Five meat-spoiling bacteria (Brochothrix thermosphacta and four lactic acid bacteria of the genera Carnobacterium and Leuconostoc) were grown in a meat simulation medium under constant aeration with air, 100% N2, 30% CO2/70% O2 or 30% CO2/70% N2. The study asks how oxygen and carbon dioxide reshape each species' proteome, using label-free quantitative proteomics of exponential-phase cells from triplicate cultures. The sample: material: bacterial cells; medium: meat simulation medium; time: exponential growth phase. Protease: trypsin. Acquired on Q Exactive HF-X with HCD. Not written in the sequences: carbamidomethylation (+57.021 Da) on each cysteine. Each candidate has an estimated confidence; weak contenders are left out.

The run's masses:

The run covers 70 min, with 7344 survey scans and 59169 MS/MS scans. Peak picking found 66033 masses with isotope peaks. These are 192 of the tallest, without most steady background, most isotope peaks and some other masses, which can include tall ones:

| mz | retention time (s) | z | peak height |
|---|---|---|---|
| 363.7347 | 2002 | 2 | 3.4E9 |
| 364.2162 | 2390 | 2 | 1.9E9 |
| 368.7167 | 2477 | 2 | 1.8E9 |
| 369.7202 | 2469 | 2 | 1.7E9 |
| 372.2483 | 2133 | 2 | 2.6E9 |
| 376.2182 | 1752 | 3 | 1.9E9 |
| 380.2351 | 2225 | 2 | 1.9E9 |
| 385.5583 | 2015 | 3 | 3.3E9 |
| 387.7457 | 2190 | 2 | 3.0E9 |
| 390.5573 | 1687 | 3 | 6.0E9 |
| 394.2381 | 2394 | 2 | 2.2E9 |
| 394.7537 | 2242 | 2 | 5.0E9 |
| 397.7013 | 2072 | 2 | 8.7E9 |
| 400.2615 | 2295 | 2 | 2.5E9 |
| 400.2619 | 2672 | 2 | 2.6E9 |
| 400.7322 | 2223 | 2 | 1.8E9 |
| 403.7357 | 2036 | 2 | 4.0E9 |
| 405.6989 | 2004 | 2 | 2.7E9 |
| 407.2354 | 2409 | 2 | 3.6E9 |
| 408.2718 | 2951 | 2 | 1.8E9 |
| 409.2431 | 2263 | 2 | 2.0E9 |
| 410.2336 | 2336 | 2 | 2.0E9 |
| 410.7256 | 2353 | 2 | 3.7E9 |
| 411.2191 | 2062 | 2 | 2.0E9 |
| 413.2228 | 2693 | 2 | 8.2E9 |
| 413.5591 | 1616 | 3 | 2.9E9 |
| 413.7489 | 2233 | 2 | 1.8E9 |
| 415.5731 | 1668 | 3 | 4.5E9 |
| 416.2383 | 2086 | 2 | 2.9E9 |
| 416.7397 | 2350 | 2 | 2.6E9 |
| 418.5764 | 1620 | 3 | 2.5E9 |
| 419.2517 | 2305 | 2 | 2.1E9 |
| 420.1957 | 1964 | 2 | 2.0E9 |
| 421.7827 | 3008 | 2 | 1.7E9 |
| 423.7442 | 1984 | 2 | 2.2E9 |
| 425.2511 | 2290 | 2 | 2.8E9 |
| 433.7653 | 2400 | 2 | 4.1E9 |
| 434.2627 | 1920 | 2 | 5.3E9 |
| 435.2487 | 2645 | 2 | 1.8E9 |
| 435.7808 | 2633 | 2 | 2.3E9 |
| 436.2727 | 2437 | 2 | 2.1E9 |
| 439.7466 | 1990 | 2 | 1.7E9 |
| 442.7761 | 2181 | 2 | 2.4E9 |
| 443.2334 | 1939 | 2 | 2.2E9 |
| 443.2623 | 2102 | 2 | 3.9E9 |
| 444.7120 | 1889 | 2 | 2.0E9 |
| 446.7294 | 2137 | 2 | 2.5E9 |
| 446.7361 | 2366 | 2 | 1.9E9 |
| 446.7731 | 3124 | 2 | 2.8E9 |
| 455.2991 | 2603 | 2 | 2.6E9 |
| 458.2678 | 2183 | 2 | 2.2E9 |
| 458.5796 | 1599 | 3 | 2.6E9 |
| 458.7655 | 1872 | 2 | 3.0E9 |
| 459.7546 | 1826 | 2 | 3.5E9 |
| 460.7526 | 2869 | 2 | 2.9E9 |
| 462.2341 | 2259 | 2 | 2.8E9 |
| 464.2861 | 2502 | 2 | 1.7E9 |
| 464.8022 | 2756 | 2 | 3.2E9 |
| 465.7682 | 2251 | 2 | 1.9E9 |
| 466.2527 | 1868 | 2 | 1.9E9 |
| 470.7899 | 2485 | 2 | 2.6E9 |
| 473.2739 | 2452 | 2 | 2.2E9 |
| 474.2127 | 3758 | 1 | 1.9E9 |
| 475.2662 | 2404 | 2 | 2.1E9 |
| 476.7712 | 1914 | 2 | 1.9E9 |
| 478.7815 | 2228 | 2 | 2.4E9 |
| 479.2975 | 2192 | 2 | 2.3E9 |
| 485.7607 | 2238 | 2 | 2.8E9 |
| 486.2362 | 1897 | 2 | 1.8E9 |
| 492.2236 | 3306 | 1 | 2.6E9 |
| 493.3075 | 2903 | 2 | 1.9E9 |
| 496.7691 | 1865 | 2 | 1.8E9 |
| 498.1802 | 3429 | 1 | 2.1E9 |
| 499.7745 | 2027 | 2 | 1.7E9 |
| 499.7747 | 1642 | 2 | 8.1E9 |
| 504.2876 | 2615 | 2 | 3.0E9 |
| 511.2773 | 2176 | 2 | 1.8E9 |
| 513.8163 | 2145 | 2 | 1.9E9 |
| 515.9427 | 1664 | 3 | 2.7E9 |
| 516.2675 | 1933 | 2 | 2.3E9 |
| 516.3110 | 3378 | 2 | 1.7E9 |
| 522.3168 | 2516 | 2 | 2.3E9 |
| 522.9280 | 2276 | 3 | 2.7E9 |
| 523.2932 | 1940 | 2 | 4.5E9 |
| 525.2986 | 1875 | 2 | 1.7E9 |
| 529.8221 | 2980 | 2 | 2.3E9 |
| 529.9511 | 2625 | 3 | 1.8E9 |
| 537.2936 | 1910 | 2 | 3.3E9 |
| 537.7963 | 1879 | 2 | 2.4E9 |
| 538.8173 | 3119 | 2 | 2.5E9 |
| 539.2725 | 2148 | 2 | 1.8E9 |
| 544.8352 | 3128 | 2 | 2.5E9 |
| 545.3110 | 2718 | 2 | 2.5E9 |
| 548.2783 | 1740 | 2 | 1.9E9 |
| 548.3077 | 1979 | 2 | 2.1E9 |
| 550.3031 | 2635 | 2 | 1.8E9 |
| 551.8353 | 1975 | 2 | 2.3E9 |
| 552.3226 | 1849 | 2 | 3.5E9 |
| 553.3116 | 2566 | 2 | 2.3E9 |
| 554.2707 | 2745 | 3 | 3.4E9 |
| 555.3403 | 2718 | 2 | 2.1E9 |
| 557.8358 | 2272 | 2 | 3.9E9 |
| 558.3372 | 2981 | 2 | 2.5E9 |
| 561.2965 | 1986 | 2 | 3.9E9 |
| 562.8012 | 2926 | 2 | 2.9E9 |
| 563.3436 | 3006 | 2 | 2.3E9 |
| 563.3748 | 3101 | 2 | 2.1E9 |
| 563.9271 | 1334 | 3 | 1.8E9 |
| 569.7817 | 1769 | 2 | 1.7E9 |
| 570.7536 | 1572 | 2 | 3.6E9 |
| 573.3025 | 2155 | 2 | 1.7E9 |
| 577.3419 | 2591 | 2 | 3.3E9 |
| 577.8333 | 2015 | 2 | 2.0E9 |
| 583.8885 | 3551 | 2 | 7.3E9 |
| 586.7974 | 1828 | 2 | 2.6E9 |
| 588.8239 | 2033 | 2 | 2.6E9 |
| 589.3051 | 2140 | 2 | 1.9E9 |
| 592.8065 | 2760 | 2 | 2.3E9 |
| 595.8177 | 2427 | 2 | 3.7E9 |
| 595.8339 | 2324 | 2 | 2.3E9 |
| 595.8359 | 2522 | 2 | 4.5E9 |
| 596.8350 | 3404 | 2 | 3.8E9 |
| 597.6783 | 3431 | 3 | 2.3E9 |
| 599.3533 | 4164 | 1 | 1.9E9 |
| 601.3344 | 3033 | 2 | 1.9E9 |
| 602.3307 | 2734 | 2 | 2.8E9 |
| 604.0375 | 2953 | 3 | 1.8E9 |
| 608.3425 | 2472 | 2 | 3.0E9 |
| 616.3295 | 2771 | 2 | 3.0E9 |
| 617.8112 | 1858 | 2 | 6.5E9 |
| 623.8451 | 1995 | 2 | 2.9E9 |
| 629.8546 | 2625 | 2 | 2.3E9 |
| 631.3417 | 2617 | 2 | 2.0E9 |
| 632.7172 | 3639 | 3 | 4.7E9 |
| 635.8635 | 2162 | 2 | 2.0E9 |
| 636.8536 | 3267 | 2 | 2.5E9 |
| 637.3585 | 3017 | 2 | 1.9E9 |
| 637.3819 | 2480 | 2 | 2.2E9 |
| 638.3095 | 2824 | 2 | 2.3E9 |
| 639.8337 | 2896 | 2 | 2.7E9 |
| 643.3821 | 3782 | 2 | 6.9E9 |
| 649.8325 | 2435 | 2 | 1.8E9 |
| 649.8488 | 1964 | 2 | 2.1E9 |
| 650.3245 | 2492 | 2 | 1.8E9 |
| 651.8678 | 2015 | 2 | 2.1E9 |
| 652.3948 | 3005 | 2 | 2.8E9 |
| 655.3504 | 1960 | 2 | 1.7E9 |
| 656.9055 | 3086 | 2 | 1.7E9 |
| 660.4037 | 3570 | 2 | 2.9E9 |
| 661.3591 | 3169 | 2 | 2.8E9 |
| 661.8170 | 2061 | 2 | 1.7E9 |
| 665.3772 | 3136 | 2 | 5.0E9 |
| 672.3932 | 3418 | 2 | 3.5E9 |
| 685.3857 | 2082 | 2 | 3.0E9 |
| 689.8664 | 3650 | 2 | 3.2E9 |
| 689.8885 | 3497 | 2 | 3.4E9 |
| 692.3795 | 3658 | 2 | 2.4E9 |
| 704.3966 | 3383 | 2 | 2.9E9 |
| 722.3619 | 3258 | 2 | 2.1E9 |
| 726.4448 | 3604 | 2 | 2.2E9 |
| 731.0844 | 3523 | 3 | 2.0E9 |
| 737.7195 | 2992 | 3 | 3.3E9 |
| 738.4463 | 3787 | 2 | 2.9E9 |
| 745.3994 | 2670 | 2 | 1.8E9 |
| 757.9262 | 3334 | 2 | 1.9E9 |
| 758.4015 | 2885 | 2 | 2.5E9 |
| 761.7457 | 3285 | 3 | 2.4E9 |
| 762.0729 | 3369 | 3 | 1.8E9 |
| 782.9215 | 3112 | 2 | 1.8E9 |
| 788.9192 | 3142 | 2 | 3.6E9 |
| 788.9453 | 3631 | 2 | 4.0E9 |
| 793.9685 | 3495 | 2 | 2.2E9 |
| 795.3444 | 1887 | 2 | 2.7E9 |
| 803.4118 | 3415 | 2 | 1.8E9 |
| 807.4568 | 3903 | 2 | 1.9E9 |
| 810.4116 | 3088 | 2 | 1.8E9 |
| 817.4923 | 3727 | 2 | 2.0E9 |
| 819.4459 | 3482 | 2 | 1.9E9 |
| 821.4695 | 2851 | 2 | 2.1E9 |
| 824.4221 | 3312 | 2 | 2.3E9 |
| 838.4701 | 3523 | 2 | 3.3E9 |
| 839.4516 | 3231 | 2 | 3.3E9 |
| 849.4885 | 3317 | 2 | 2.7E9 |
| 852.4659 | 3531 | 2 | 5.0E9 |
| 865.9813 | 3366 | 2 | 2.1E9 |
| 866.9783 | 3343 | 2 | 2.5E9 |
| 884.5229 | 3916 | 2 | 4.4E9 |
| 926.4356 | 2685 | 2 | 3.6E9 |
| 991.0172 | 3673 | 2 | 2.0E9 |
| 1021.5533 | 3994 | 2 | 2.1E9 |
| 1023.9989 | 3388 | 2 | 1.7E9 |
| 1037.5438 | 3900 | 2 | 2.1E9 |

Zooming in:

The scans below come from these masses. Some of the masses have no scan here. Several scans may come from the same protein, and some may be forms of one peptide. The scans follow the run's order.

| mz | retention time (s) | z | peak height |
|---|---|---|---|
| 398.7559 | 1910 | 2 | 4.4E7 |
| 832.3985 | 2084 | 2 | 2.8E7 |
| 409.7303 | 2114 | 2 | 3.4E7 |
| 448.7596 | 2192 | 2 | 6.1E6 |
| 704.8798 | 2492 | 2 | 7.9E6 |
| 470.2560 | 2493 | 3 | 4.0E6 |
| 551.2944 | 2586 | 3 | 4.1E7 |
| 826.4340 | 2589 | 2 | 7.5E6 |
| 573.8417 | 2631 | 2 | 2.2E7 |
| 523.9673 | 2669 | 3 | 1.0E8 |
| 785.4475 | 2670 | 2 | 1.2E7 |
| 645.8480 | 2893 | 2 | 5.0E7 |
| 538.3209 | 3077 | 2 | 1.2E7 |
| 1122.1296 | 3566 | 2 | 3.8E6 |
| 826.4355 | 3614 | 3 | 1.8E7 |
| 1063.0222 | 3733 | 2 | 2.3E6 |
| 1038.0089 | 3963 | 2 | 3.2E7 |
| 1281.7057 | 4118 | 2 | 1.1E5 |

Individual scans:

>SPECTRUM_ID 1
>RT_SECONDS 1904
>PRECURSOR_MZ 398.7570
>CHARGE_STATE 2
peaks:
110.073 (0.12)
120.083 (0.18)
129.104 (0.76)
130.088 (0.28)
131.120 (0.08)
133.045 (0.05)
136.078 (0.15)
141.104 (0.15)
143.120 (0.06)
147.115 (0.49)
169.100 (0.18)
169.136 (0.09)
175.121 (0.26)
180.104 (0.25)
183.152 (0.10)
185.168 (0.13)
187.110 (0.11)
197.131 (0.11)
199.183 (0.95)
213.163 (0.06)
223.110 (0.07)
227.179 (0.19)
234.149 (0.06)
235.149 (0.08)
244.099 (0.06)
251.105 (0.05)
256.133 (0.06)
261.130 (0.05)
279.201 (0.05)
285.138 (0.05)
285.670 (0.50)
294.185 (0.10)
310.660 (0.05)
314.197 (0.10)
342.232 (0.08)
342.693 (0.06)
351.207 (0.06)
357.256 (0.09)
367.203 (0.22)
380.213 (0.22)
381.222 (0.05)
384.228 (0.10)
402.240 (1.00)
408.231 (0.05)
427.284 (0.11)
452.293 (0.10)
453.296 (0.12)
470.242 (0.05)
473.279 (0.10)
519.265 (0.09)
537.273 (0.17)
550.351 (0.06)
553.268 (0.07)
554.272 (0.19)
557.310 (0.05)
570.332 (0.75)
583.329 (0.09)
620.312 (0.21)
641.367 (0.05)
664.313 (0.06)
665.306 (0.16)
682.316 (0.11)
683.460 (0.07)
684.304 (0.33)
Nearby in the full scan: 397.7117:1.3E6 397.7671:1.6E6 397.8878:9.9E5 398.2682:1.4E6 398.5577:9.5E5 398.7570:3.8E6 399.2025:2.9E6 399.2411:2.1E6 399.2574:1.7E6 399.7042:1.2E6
Top candidate: LIPAPGTK, 95%
Source protein: UPF0210 protein BTBSAS_10170 (BTBSAS_10170, A0A1D2KX52)
Annotated peaks: 129.104 is y1-H2O | 130.088 is y1-NH3 | 147.115 is y1 | 199.183 is a2 | 227.179 is b2 | 256.133 is int PGT | 285.670 is y6++ | 384.228 is y4-H2O | 402.240 is y4 | 473.279 is y5 | 570.332 is y6

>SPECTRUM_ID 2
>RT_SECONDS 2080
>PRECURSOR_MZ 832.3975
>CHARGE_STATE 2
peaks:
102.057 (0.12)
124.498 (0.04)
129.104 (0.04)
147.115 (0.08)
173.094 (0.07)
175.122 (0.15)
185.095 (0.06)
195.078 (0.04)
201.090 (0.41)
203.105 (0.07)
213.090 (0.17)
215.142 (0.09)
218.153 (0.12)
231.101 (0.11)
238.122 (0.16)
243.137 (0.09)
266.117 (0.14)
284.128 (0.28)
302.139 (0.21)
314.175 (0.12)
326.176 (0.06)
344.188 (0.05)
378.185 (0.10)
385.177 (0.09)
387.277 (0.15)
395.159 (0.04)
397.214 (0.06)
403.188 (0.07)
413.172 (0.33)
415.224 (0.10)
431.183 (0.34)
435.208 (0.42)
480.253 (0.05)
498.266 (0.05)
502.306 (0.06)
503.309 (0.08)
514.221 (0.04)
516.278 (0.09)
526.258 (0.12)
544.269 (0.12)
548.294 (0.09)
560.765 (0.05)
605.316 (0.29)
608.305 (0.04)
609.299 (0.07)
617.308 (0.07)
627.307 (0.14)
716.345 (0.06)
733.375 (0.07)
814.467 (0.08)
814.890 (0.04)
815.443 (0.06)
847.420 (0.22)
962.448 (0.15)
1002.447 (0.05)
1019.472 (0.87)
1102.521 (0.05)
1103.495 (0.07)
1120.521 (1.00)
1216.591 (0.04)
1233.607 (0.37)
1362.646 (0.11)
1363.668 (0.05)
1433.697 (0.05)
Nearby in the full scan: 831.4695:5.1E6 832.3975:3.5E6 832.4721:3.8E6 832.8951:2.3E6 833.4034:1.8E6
Top candidate: ETAELTGDNQGLGCAK, 99%
Source protein: UPF0210 protein BTBSAS_10170 (BTBSAS_10170, A0A1D2KX52)
Annotated peaks: 102.057 is a1 | 129.104 is y1-H2O | 147.115 is y1 | 173.094 is int TA | 201.090 is int AE | 203.105 is a2 | 213.090 is b2-H2O | 215.142 is int LT | 218.153 is y2 | 231.101 is b2 | 243.137 is int EL | 284.128 is b3-H2O | 302.139 is b3 | 314.175 is int AEL | 326.176 is int ELT-H2O | 344.188 is int ELT | 378.185 is y3 | 403.188 is a4 | 413.172 is b4-H2O | 415.224 is int TAEL | 431.183 is b4 | 435.208 is y4 | 526.258 is b5-H2O | 544.269 is b5 | 548.294 is y5 | 560.765 is y11++ | 605.316 is y6 | 608.305 is y12-H2O++ | 617.308 is y12++ | 627.307 is b6-H2O | 716.345 is y7-NH3 | 733.375 is y7 | 847.420 is y8 | 962.448 is y9 | 1002.447 is y10-NH3 | 1019.472 is y10 | 1103.495 is y11-NH3 | 1120.521 is y11 | 1216.591 is y12-NH3 | 1233.607 is y12 | 1362.646 is y13 | 1433.697 is y14

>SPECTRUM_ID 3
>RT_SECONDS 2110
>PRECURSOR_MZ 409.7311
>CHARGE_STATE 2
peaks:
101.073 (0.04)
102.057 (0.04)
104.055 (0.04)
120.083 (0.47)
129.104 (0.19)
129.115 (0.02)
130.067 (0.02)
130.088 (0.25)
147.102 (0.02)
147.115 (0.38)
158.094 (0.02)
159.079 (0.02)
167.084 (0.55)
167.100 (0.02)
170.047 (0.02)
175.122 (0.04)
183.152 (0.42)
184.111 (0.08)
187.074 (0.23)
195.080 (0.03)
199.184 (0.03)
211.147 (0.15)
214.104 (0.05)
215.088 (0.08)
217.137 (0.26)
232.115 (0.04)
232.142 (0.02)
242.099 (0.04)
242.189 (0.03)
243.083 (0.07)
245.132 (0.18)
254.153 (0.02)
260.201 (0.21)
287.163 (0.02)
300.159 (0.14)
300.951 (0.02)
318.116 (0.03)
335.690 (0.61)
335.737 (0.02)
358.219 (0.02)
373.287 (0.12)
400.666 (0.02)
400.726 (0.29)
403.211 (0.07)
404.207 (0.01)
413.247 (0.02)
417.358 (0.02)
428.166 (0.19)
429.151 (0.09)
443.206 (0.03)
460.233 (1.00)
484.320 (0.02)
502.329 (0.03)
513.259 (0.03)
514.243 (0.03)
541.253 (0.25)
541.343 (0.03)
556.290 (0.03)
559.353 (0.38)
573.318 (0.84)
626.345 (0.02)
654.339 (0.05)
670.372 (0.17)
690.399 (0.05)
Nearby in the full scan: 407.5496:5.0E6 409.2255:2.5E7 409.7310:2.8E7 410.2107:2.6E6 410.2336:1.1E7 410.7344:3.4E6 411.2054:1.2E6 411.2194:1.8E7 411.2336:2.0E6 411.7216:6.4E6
Top candidate: QMGEIIK, 99%
Source protein: UPF0210 protein BTBSAS_10170 (BTBSAS_10170, A0A1D2KX52)
Annotated peaks: 101.073 is a1 | 102.057 is E immonium | 104.055 is M immonium | 129.104 is y1-H2O | 130.088 is y1-NH3 | 147.115 is y1 | 232.115 is a2 | 242.099 is b2-H2O | 242.189 is y2-H2O | 243.083 is b2-NH3 | 260.201 is y2 | 300.159 is int GEI | 318.116 is int MGE | 373.287 is y3 | 400.726 is precursor-H2O++ | 413.247 is int GEII | 428.166 is b4-H2O | 429.151 is b4-NH3 | 484.320 is y4-H2O | 502.329 is y4 | 541.253 is b5-H2O | 541.343 is y5-H2O | 559.353 is y5 | 654.339 is b6-H2O | 690.399 is y6
Likely interfering peptide: FPLGGNGR, 2+, precursor 409.23. Ions: 175.122 is y1 | 232.142 is y2 | 245.132 is b2 | 358.219 is b3 | 403.211 is y4 | 460.233 is y5 | 573.318 is y6 | 670.372 is y7

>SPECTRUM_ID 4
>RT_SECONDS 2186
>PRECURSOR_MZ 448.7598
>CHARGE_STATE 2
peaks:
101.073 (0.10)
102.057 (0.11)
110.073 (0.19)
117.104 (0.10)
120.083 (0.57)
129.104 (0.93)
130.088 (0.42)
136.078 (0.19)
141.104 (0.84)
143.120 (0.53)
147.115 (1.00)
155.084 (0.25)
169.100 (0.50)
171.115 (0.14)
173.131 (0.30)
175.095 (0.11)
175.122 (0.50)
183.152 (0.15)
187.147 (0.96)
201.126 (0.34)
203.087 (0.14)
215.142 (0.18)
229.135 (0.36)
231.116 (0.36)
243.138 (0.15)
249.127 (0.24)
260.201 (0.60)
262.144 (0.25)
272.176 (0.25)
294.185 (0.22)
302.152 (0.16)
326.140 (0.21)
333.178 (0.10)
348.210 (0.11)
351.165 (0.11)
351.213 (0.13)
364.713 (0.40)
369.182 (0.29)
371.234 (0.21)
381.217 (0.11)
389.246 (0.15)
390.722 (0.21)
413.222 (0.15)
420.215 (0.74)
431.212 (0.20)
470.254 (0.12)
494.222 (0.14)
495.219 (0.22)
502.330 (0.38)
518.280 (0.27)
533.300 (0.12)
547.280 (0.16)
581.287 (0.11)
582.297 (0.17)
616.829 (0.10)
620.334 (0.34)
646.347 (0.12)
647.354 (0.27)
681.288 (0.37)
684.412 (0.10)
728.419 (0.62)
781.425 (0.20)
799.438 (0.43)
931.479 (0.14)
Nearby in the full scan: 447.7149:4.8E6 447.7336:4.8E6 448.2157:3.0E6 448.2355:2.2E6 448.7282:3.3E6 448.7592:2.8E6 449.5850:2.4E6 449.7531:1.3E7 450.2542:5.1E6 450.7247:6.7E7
Top candidate: PAPIHSFK, 99%
Source protein: UPF0210 protein BTBSAS_10170 (BTBSAS_10170, A0A1D2KX52)
Annotated peaks: 110.073 is H immonium | 120.083 is F immonium | 129.104 is y1-H2O | 130.088 is y1-NH3 | 141.104 is a2 | 147.115 is y1 | 169.100 is b2 | 294.185 is y2 | 348.210 is int PIH | 364.713 is y6++ | 381.217 is y3 | 518.280 is y4 | 728.419 is y6

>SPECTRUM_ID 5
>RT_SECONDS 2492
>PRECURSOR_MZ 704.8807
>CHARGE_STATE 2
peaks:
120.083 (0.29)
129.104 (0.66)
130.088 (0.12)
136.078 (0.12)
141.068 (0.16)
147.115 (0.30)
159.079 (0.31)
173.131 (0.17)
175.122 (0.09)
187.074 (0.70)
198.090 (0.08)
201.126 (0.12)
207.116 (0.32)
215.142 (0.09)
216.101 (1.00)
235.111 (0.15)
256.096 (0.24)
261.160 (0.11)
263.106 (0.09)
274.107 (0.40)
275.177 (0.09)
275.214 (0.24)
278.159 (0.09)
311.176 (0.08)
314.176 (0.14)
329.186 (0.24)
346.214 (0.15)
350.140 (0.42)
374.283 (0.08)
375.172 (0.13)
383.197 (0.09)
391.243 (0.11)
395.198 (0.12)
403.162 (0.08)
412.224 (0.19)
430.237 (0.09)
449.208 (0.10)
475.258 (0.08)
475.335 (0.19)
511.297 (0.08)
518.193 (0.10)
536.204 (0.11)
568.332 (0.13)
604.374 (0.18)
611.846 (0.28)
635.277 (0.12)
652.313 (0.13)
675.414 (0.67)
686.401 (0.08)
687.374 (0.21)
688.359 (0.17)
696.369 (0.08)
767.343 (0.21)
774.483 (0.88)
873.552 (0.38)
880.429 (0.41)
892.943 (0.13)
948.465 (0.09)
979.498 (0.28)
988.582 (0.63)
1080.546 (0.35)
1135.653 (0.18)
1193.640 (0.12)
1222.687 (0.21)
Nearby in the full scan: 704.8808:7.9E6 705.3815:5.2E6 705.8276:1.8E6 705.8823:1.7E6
Top candidate: GESFDVVAETVKK, 99%
Source protein: UPF0210 protein BTBSAS_10170 (BTBSAS_10170, A0A1D2KX52)
Annotated peaks: 120.083 is F immonium | 129.104 is y1-H2O | 130.088 is y1-NH3 | 147.115 is y1 | 159.079 is a2 | 173.131 is int TV-CO | 187.074 is b2 | 201.126 is int TV | 207.116 is int SF-CO | 235.111 is int SF | 256.096 is b3-H2O | 263.106 is int FD | 274.107 is b3 | 275.214 is y2 | 314.176 is int DVV | 350.140 is int SFD | 374.283 is y3 | 449.208 is int SFDV | 475.335 is y4 | 518.193 is b5-H2O | 536.204 is b5 | 568.332 is y10++ | 604.374 is y5 | 611.846 is y11++ | 635.277 is b6 | 675.414 is y6 | 696.369 is precursor-NH3++ | 774.483 is y7 | 873.552 is y8 | 988.582 is y9 | 1135.653 is y10 | 1222.687 is y11
Likely interfering peptide: TNLTVLDNNYNK, 2+, precursor 704.87. Ions: 216.101 is b2 | 261.160 is y2 | 329.186 is b3 | 430.237 is b4 | 652.313 is y5 | 767.343 is y6 | 880.429 is y7 | 979.498 is y8 | 1080.546 is y9 | 1193.640 is y10

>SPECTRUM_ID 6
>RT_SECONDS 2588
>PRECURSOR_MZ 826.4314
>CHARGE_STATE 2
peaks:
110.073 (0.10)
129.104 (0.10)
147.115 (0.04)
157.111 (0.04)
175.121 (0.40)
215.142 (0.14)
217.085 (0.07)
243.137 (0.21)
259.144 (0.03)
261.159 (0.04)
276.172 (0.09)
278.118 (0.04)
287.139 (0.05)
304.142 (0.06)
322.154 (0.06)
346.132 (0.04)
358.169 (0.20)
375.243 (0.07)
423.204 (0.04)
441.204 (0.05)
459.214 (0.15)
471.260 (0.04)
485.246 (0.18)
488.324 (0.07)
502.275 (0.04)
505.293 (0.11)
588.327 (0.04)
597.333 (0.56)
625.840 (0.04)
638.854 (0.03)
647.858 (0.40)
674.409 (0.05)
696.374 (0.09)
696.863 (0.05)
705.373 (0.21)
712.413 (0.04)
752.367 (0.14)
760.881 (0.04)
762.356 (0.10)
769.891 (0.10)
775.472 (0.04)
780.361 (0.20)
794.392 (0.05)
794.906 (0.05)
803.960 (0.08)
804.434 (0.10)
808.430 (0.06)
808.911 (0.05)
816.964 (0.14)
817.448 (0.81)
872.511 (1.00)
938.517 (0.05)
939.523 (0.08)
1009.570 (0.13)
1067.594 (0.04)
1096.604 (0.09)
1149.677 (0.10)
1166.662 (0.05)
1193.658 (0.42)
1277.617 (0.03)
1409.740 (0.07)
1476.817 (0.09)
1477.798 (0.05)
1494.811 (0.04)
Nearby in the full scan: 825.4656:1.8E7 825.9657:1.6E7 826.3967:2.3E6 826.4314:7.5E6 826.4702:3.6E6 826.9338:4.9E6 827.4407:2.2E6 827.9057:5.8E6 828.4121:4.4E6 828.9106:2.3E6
Top candidate: IEDTPSHPTWLVTR, 90%
Source protein: Transcriptional regulatory protein WalR (walR, A0A1D2KJT5)
Annotated peaks: 110.073 is H immonium | 157.111 is y1-H2O | 175.121 is y1 | 215.142 is a2 | 217.085 is int DT | 243.137 is b2 | 259.144 is y2-NH3 | 276.172 is y2 | 304.142 is int PSH-H2O | 322.154 is int PSH | 346.132 is int EDT | 358.169 is b3 | 375.243 is y3 | 423.204 is int TPSH | 441.204 is b4-H2O | 459.214 is b4 | 488.324 is y4 | 505.293 is y8++ | 588.327 is y10-H2O++ | 597.333 is y10++ | 638.854 is y11-H2O++ | 647.858 is y11++ | 674.409 is y5 | 696.374 is y12-H2O++ | 696.863 is y12-NH3++ | 705.373 is y12++ | 752.367 is a7 | 760.881 is y13-H2O++ | 762.356 is b7-H2O | 769.891 is y13++ | 780.361 is b7 | 872.511 is y7 | 1009.570 is y8 | 1096.604 is y9 | 1193.658 is y10 | 1409.740 is y12

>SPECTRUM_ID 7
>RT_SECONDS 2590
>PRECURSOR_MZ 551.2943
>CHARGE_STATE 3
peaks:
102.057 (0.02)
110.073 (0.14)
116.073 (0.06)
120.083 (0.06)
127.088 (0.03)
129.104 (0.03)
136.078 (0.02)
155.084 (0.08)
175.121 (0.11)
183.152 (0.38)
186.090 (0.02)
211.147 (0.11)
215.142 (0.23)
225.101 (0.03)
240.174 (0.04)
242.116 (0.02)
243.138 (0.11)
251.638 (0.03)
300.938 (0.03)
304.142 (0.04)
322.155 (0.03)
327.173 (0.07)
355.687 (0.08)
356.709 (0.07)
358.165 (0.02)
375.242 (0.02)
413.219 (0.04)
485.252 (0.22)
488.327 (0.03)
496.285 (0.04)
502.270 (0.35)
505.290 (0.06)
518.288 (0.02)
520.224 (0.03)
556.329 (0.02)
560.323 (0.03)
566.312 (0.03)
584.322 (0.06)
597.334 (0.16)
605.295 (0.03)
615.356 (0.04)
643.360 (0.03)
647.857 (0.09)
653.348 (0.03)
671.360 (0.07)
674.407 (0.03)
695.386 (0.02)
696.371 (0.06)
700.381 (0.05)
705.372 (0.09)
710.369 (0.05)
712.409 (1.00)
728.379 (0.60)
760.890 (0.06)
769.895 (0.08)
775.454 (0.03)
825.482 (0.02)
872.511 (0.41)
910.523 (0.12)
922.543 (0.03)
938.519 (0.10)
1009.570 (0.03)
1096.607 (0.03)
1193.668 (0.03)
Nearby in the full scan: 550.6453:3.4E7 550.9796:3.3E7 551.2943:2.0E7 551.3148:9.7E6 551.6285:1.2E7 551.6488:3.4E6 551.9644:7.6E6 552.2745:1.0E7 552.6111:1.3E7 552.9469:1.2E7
The same neutral mass as scan 6, in a different charge state and at about the same time. The peaks in common include that scan's y8, y8++, y9, y10, y10++, y11++, y12++ and y13++.
Top candidate: IEDTPSHPTWLVTR, 99%
Source protein: Transcriptional regulatory protein WalR (walR, A0A1D2KJT5)
Annotated peaks: 102.057 is E immonium | 110.073 is H immonium | 175.121 is y1 | 215.142 is a2 | 243.138 is b2 | 322.155 is int PSH | 358.165 is b3 | 375.242 is y3 | 488.327 is y4 | 496.285 is y8-H2O++ | 505.290 is y8++ | 597.334 is y10++ | 647.857 is y11++ | 674.407 is y5 | 696.371 is y12-H2O++ | 705.372 is y12++ | 760.890 is y13-H2O++ | 769.895 is y13++ | 775.454 is y6 | 872.511 is y7 | 1009.570 is y8 | 1096.607 is y9 | 1193.668 is y10
Likely interfering peptide: RAGAEVSGPIPLPTER, 3+, precursor 550.65. Ions: 485.252 is b5 | 502.270 is y4 | 584.322 is b6 | 615.356 is y5 | 671.360 is b7 | 712.409 is y6 | 728.379 is b8 | 922.543 is y8 | 938.519 is b10

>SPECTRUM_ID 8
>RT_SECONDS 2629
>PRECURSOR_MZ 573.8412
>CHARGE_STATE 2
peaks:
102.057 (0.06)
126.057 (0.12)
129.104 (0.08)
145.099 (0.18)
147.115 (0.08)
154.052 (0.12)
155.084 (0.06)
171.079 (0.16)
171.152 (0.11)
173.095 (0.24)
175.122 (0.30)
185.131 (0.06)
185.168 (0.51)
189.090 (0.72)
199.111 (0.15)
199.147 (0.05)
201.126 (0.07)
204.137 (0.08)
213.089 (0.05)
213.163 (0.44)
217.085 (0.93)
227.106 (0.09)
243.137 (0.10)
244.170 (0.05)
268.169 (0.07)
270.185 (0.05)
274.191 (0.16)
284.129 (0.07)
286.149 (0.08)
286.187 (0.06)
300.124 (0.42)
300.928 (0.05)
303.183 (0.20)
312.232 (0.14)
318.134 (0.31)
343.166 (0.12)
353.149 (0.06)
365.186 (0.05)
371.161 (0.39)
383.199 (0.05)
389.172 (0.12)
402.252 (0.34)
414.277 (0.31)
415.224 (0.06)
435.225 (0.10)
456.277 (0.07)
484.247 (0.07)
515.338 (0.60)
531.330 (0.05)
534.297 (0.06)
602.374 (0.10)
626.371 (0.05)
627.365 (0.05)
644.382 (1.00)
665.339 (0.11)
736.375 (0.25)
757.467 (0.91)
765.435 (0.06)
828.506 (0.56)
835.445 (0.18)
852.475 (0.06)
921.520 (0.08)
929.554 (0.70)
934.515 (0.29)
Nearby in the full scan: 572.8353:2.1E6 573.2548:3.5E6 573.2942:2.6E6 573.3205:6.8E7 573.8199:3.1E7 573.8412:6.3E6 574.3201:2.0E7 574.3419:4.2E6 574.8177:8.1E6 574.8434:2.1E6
Top candidate: VIVVAMVNSSK, 99%
Source protein: Phosphopantetheine adenylyltransferase (coaD, A0A291C119)
Annotated peaks: 129.104 is y1-H2O | 147.115 is y1 | 185.168 is a2 | 213.163 is b2 | 312.232 is b3 | 435.225 is y4 | 534.297 is y5 | 665.339 is y6 | 736.375 is y7 | 835.445 is y8 | 934.515 is y9

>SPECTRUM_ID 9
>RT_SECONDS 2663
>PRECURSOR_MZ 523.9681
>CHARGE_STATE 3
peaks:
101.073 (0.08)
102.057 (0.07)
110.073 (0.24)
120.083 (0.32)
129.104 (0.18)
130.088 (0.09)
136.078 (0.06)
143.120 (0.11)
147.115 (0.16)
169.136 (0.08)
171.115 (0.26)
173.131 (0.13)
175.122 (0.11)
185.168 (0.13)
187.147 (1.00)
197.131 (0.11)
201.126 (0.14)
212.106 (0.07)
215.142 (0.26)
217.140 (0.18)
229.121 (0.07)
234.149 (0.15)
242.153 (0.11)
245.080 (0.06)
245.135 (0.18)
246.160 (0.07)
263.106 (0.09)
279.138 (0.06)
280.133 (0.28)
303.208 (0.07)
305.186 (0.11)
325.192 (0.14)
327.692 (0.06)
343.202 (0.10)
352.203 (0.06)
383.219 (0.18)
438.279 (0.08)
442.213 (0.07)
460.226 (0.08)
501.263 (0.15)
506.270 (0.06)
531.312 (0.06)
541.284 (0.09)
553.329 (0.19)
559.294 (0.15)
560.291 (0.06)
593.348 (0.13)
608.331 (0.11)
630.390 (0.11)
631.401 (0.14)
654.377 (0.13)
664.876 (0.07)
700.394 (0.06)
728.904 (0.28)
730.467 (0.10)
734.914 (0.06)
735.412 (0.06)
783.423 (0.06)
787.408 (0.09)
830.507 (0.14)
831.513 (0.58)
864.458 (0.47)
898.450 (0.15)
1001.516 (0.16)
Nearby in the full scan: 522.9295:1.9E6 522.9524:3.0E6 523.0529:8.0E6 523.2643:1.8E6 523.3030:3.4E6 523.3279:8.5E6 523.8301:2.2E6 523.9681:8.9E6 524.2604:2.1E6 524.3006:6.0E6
Top candidate: IGALTIHPEAYVASK, 99%
Source protein: Transcriptional regulatory protein WalR (walR, A0A1D2KJT5)
Annotated peaks: 102.057 is E immonium | 110.073 is H immonium | 129.104 is y1-H2O | 130.088 is y1-NH3 | 136.078 is Y immonium | 143.120 is a2 | 147.115 is y1 | 171.115 is b2 | 234.149 is y2 | 242.153 is b3 | 305.186 is y3 | 343.202 is int GALT | 352.203 is int TIH | 438.279 is b5-H2O | 501.263 is y9++ | 608.331 is y11++ | 664.876 is y12++ | 700.394 is y13++ | 728.904 is y14++ | 864.458 is y8 | 1001.516 is y9

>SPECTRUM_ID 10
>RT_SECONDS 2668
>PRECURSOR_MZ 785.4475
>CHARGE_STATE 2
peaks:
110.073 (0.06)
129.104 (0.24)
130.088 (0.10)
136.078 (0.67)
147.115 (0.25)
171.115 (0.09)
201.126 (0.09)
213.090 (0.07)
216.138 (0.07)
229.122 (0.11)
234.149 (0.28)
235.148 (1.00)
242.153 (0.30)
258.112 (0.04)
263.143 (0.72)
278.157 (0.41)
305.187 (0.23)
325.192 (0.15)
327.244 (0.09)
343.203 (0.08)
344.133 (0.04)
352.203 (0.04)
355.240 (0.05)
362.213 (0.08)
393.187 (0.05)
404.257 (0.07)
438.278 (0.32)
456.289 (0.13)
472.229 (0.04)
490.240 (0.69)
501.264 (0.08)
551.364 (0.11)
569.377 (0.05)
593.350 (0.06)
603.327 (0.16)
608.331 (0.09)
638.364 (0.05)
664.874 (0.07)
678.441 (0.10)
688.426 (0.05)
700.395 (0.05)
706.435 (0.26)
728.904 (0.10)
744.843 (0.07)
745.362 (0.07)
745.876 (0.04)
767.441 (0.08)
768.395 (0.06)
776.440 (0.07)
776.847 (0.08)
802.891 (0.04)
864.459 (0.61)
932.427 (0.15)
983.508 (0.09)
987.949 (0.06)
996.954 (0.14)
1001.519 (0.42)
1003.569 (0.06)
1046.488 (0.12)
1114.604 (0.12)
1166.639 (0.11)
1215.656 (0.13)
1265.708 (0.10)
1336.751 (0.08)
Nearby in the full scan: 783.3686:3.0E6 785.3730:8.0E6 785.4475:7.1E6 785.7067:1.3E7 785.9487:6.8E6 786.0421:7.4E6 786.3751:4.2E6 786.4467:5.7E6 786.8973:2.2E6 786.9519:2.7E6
The same neutral mass as scan 9, in a different charge state and at about the same time. Recurring here: scan 9's y3, y8, y9, y9++, y11++, y12++, y13++ and y14++.
Top candidate: IGALTIHPEAYVASK, 99%
Source protein: Transcriptional regulatory protein WalR (walR, A0A1D2KJT5)
Annotated peaks: 110.073 is H immonium | 129.104 is y1-H2O | 130.088 is y1-NH3 | 136.078 is Y immonium | 147.115 is y1 | 171.115 is b2 | 216.138 is y2-H2O | 234.149 is y2 | 235.148 is int YV-CO | 242.153 is b3 | 263.143 is int YV | 305.187 is y3 | 327.244 is a4 | 343.203 is int GALT | 352.203 is int TIH | 355.240 is b4 | 404.257 is y4 | 438.278 is b5-H2O | 456.289 is b5 | 501.264 is y9++ | 551.364 is b6-H2O | 569.377 is b6 | 608.331 is y11++ | 638.364 is y6 | 664.874 is y12++ | 678.441 is a7 | 688.426 is b7-H2O | 700.395 is y13++ | 706.435 is b7 | 728.904 is y14++ | 776.440 is precursor-H2O++ | 864.459 is y8 | 983.508 is y9-H2O | 1001.519 is y9 | 1003.569 is b10 | 1114.604 is y10 | 1166.639 is b11 | 1215.656 is y11 | 1265.708 is b12 | 1336.751 is b13

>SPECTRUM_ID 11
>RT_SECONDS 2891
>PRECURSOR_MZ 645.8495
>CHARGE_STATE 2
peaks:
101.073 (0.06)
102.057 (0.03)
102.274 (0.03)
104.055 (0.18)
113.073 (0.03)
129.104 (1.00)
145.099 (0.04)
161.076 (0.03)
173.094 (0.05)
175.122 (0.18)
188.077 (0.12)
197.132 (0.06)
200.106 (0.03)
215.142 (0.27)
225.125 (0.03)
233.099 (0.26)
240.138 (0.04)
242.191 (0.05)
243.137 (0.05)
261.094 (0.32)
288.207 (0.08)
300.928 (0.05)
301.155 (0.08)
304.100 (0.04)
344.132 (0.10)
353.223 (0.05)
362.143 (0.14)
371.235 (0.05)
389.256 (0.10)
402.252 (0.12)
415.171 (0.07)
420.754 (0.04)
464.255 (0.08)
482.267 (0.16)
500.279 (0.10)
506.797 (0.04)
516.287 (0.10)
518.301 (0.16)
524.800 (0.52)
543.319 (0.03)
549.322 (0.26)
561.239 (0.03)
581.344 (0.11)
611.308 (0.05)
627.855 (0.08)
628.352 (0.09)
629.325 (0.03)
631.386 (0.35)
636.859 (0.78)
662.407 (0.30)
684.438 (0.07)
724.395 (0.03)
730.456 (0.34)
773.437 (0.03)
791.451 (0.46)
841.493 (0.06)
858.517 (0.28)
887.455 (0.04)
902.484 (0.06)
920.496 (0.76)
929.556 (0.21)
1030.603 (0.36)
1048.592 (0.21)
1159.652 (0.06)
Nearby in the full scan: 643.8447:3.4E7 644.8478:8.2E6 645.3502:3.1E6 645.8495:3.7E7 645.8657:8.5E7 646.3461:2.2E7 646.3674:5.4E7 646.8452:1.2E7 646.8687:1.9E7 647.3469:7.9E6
Top candidate: METAQVLETIR, 99%
Source protein: UPF0210 protein BTBSAS_10170 (BTBSAS_10170, A0A1D2KX52)
Annotated peaks: 101.073 is Q immonium | 102.057 is E immonium | 104.055 is M immonium | 175.122 is y1 | 233.099 is a2 | 261.094 is b2 | 288.207 is y2 | 301.155 is int TAQ | 344.132 is b3-H2O | 362.143 is b3 | 389.256 is y3 | 415.171 is b4-H2O | 420.754 is y7-H2O++ | 506.797 is y9-H2O++ | 518.301 is y4 | 561.239 is b5 | 631.386 is y5 | 730.456 is y6 | 841.493 is y7-NH3 | 858.517 is y7 | 929.556 is y8 | 1030.603 is y9 | 1159.652 is y10
Likely interfering peptide: ELKEELFNLR, 2+, precursor 645.87. Ions: 243.137 is b2 | 371.235 is b3 | 402.252 is y3 | 500.279 is b4 | 549.322 is y4 | 629.325 is b5 | 662.407 is y5 | 791.451 is y6 | 920.496 is y7 | 1048.592 is y8

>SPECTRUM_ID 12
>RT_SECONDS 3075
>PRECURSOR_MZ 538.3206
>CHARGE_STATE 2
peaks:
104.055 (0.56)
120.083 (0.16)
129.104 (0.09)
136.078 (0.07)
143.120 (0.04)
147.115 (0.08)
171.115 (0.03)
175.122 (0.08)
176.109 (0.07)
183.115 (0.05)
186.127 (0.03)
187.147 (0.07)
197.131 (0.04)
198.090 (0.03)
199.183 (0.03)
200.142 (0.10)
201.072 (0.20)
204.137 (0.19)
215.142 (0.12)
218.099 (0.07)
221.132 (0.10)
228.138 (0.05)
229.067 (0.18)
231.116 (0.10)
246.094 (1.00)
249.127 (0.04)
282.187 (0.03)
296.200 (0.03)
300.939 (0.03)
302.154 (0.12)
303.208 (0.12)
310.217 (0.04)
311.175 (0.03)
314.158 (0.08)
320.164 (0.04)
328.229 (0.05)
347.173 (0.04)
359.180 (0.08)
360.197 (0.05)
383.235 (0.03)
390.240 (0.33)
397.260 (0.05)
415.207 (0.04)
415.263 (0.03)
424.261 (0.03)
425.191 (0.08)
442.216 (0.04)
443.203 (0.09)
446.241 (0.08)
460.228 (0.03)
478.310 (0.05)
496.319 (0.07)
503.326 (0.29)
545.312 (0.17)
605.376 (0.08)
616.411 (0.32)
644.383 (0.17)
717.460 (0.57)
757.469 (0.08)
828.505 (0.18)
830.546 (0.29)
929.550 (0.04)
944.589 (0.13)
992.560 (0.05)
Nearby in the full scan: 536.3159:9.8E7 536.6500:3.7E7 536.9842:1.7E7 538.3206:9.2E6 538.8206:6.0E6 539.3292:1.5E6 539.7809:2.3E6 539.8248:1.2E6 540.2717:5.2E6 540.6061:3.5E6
Top candidate: MNITIISVGK, 99%
Source protein: Ribosomal RNA large subunit methyltransferase H (rlmH, A0A1D2LF38)
Annotated peaks: 104.055 is M immonium | 129.104 is y1-H2O | 147.115 is y1 | 186.127 is y2-H2O | 187.147 is int IT-CO | 197.131 is int IT-H2O | 200.142 is int NI-CO | 204.137 is y2 | 215.142 is int IT | 218.099 is a2 | 228.138 is int NI | 229.067 is b2-NH3 | 246.094 is b2 | 303.208 is y3 | 310.217 is int ITI-H2O | 328.229 is int ITI | 359.180 is b3 | 390.240 is y4 | 415.263 is int TIIS | 442.216 is b4-H2O | 443.203 is b4-NH3 | 460.228 is b4 | 503.326 is y5 | 616.411 is y6 | 717.460 is y7 | 830.546 is y8 | 944.589 is y9
Likely interfering peptide: FTALVVVGDR, 2+, precursor 538.82. Ions: 175.122 is y1 | 249.127 is b2 | 320.164 is b3 | 347.173 is y3 | 446.241 is y4 | 545.312 is y5 | 644.383 is y6 | 757.469 is y7 | 828.505 is y8 | 929.550 is y9

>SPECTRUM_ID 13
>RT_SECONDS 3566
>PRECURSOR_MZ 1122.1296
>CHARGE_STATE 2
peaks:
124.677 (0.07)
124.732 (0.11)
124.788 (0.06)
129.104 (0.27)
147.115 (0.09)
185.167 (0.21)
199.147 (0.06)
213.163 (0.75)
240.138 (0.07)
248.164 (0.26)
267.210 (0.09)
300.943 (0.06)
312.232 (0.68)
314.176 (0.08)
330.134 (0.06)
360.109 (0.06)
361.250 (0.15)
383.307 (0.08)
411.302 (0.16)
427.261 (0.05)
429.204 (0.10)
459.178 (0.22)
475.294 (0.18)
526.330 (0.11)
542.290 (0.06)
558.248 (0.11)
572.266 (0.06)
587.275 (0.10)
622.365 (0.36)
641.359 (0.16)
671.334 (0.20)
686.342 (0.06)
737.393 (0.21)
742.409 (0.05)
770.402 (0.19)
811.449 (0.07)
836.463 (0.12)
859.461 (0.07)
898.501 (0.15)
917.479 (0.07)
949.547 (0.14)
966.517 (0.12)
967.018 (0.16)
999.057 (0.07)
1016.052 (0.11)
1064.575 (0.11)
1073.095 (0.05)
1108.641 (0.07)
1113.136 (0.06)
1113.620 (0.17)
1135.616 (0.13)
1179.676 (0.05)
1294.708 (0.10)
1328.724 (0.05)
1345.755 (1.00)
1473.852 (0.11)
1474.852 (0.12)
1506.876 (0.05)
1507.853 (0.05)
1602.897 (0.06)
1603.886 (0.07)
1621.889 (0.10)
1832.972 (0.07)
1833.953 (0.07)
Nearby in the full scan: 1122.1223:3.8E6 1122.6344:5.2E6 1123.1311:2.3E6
Top candidate: VLVVDDEKPIADIVDFNLTK, 99%
Source protein: Transcriptional regulatory protein WalR (walR, A0A1D2KJT5)
Annotated peaks: 129.104 is y1-H2O | 147.115 is y1 | 185.167 is a2 | 199.147 is int VV | 213.163 is b2 | 248.164 is y2 | 312.232 is b3 | 314.176 is int VVD | 330.134 is int VDD | 360.109 is int DDE | 361.250 is y3 | 383.307 is a4 | 411.302 is b4 | 427.261 is int LVVD | 429.204 is int VVDD | 459.178 is int VDDE | 475.294 is y4 | 526.330 is b5 | 622.365 is y5 | 641.359 is b6 | 737.393 is y6 | 742.409 is a7 | 770.402 is b7 | 811.449 is b15++ | 836.463 is y7 | 859.461 is y15++ | 898.501 is b8 | 949.547 is y8 | 966.517 is y17++ | 967.018 is y17++ 13C | 1016.052 is y18++ | 1064.575 is y9 | 1108.641 is b10 | 1113.620 is precursor-NH3++ | 1135.616 is y10 | 1179.676 is b11 | 1294.708 is b12 | 1328.724 is y12-NH3 | 1345.755 is y12 | 1473.852 is y13 | 1474.852 is y13 13C | 1506.876 is b14 | 1602.897 is y14 | 1603.886 is b15-H2O | 1621.889 is b15

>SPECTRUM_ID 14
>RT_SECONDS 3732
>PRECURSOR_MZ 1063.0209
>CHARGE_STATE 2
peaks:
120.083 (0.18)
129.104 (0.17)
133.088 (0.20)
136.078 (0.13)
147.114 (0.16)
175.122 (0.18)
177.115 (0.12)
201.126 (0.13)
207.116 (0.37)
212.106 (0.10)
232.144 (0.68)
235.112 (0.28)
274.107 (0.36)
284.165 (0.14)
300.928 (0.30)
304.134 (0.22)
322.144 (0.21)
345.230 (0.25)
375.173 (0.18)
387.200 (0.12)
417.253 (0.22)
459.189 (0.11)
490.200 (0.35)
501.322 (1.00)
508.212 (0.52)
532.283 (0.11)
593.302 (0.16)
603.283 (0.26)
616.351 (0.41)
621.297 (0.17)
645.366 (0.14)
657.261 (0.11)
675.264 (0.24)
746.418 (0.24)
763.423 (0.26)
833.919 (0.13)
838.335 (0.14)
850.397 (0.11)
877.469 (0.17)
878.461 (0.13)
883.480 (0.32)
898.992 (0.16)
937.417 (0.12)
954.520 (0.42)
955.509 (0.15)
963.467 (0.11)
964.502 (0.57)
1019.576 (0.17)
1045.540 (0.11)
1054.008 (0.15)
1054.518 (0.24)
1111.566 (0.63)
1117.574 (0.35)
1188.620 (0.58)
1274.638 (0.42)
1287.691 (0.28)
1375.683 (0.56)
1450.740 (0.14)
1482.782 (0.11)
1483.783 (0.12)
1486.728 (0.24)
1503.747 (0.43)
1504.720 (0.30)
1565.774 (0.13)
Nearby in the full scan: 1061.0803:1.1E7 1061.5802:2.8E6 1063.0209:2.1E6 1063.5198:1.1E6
Top candidate: AGASGDTDYVAYAHTLDQAAK, 90%
Source protein: UPF0210 protein BTBSAS_10170 (BTBSAS_10170, A0A1D2KX52)
Annotated peaks: 129.104 is y1-H2O | 136.078 is Y immonium | 147.114 is y1 | 201.126 is y2-NH3 | 274.107 is int GDT | 417.253 is y4 | 459.189 is b6 | 532.283 is y5 | 645.366 is y6 | 657.261 is b8-H2O | 675.264 is b8 | 746.418 is y7 | 833.919 is y15++ | 838.335 is b9 | 883.480 is y8 | 937.417 is b10 | 954.520 is y9 | 963.467 is y18++ | 1054.008 is precursor-H2O++ | 1054.518 is precursor-H2O++ 13C | 1117.574 is y10 | 1188.620 is y11 | 1287.691 is y12 | 1450.740 is y13 | 1565.774 is y14

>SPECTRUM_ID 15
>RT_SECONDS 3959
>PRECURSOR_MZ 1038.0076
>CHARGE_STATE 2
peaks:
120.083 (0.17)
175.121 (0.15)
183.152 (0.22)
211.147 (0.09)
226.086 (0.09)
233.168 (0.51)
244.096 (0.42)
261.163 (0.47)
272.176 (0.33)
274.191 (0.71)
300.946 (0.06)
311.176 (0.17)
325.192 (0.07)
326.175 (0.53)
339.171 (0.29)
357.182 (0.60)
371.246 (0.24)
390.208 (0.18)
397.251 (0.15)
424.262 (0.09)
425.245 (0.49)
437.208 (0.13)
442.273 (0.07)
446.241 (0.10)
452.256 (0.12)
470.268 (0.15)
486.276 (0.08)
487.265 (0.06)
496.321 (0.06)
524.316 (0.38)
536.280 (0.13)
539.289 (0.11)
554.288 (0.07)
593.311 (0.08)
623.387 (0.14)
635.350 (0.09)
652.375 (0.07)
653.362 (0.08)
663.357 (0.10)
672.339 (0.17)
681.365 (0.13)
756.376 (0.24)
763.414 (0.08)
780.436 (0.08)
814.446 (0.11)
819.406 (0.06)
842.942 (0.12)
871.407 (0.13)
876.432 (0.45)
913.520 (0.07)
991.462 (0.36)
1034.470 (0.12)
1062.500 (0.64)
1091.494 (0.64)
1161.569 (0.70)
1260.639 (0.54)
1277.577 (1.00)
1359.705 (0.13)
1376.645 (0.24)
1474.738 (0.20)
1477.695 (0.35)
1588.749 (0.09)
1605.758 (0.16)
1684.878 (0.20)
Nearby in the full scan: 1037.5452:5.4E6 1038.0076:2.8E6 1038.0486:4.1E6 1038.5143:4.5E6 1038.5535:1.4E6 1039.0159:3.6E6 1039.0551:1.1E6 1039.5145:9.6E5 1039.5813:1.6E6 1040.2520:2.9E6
Top candidate: ENLLQTVWGYDYFGDVR, 99%
Source protein: Transcriptional regulatory protein WalR (walR, A0A1D2KJT5)
Annotated peaks: 120.083 is F immonium | 175.121 is y1 | 226.086 is b2-H2O | 244.096 is b2 | 274.191 is y2 | 339.171 is b3-H2O | 357.182 is b3 | 442.273 is a4 | 446.241 is y4 | 452.256 is b4-H2O | 470.268 is b4 | 593.311 is y5 | 681.365 is b6-H2O | 756.376 is y6 | 780.436 is b7-H2O | 871.407 is y7 | 1034.470 is y8 | 1091.494 is y9 | 1277.577 is y10 | 1376.645 is y11 | 1477.695 is y12 | 1605.758 is y13
Likely interfering peptide: FLEPIDVVVADGFGEDVPR, 2+, precursor 1037.54. Ions: 261.163 is b2 | 272.176 is y2 | 371.246 is y3 | 390.208 is b3 | 486.276 is y4 | 487.265 is b4 | 672.339 is y6 | 814.446 is b7 | 819.406 is y7 | 876.432 is y8 | 913.520 is b8 | 991.462 is y9 | 1062.500 is y10 | 1161.569 is y11 | 1260.639 is y12 | 1359.705 is y13 | 1474.738 is y14 | 1684.878 is y16

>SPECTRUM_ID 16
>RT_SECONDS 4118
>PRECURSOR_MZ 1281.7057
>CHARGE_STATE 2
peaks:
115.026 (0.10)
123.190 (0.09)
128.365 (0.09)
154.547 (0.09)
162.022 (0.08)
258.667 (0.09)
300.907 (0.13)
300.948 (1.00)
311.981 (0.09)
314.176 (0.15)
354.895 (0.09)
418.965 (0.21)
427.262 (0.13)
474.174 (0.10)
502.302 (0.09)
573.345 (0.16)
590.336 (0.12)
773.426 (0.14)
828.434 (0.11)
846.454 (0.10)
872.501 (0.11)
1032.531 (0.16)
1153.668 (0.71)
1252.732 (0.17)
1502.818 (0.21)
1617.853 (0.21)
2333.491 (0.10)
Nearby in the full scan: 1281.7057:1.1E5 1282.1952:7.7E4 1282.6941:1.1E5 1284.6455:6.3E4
Top candidate: EIALYGQAVDSYVPAIVAEALQNK, 90%
Source protein: Phosphopantetheine adenylyltransferase (coaD, A0A291C119)
Annotated peaks: 314.176 is b3 | 427.262 is b4 | 502.302 is y4 | 573.345 is y5 | 590.336 is b5 | 773.426 is y7 | 828.434 is b8-H2O | 846.454 is b8 | 872.501 is y8 | 1153.668 is y11 | 1252.732 is y12 | 1502.818 is y14 | 1617.853 is y15

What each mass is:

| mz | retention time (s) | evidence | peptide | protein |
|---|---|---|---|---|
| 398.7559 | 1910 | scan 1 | LIPAPGTK | UPF0210 protein BTBSAS_10170 (A0A1D2KX52) |
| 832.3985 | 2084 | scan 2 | ETAELTGDNQGLGCAK | UPF0210 protein BTBSAS_10170 (A0A1D2KX52) |
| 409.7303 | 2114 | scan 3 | QMGEIIK | UPF0210 protein BTBSAS_10170 (A0A1D2KX52) |
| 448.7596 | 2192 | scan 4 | PAPIHSFK | UPF0210 protein BTBSAS_10170 (A0A1D2KX52) |
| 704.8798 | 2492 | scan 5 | GESFDVVAETVKK | UPF0210 protein BTBSAS_10170 (A0A1D2KX52) |
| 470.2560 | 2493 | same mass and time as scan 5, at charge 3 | GESFDVVAETVKK | UPF0210 protein BTBSAS_10170 (A0A1D2KX52) |
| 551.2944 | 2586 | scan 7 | IEDTPSHPTWLVTR | walR |
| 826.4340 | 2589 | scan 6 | IEDTPSHPTWLVTR | walR |
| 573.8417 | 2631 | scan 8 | VIVVAMVNSSK | coaD |
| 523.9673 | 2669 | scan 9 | IGALTIHPEAYVASK | walR |
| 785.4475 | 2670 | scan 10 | IGALTIHPEAYVASK | walR |
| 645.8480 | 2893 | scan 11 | METAQVLETIR | UPF0210 protein BTBSAS_10170 (A0A1D2KX52) |
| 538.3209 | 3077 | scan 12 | MNITIISVGK | rlmH |
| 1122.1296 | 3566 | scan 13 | VLVVDDEKPIADIVDFNLTK | walR |
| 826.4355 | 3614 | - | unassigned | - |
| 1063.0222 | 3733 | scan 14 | AGASGDTDYVAYAHTLDQAAK | UPF0210 protein BTBSAS_10170 (A0A1D2KX52) |
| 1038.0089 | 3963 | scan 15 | ENLLQTVWGYDYFGDVR | walR |
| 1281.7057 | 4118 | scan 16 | EIALYGQAVDSYVPAIVAEALQNK | coaD |

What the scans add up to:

- Scans 1, 2, 3, 4, 5, 11 and 14: 7 peptides of UPF0210 protein BTBSAS_10170 (BTBSAS_10170, A0A1D2KX52). These scans cover residues 1-11, 84-104, 163-185, 232-244, 401-408 and 443-450 of its 451 residues.
- Scans 6, 7, 9, 10, 13 and 15: 4 peptides of Transcriptional regulatory protein WalR (walR, A0A1D2KJT5). These scans cover residues 6-25, 138-152, 181-197 and 210-223 of its 236 residues.
- Scans 8 and 16: 2 peptides of Phosphopantetheine adenylyltransferase (coaD, A0A291C119). These scans cover residues 33-43 and 135-158 of its 164 residues.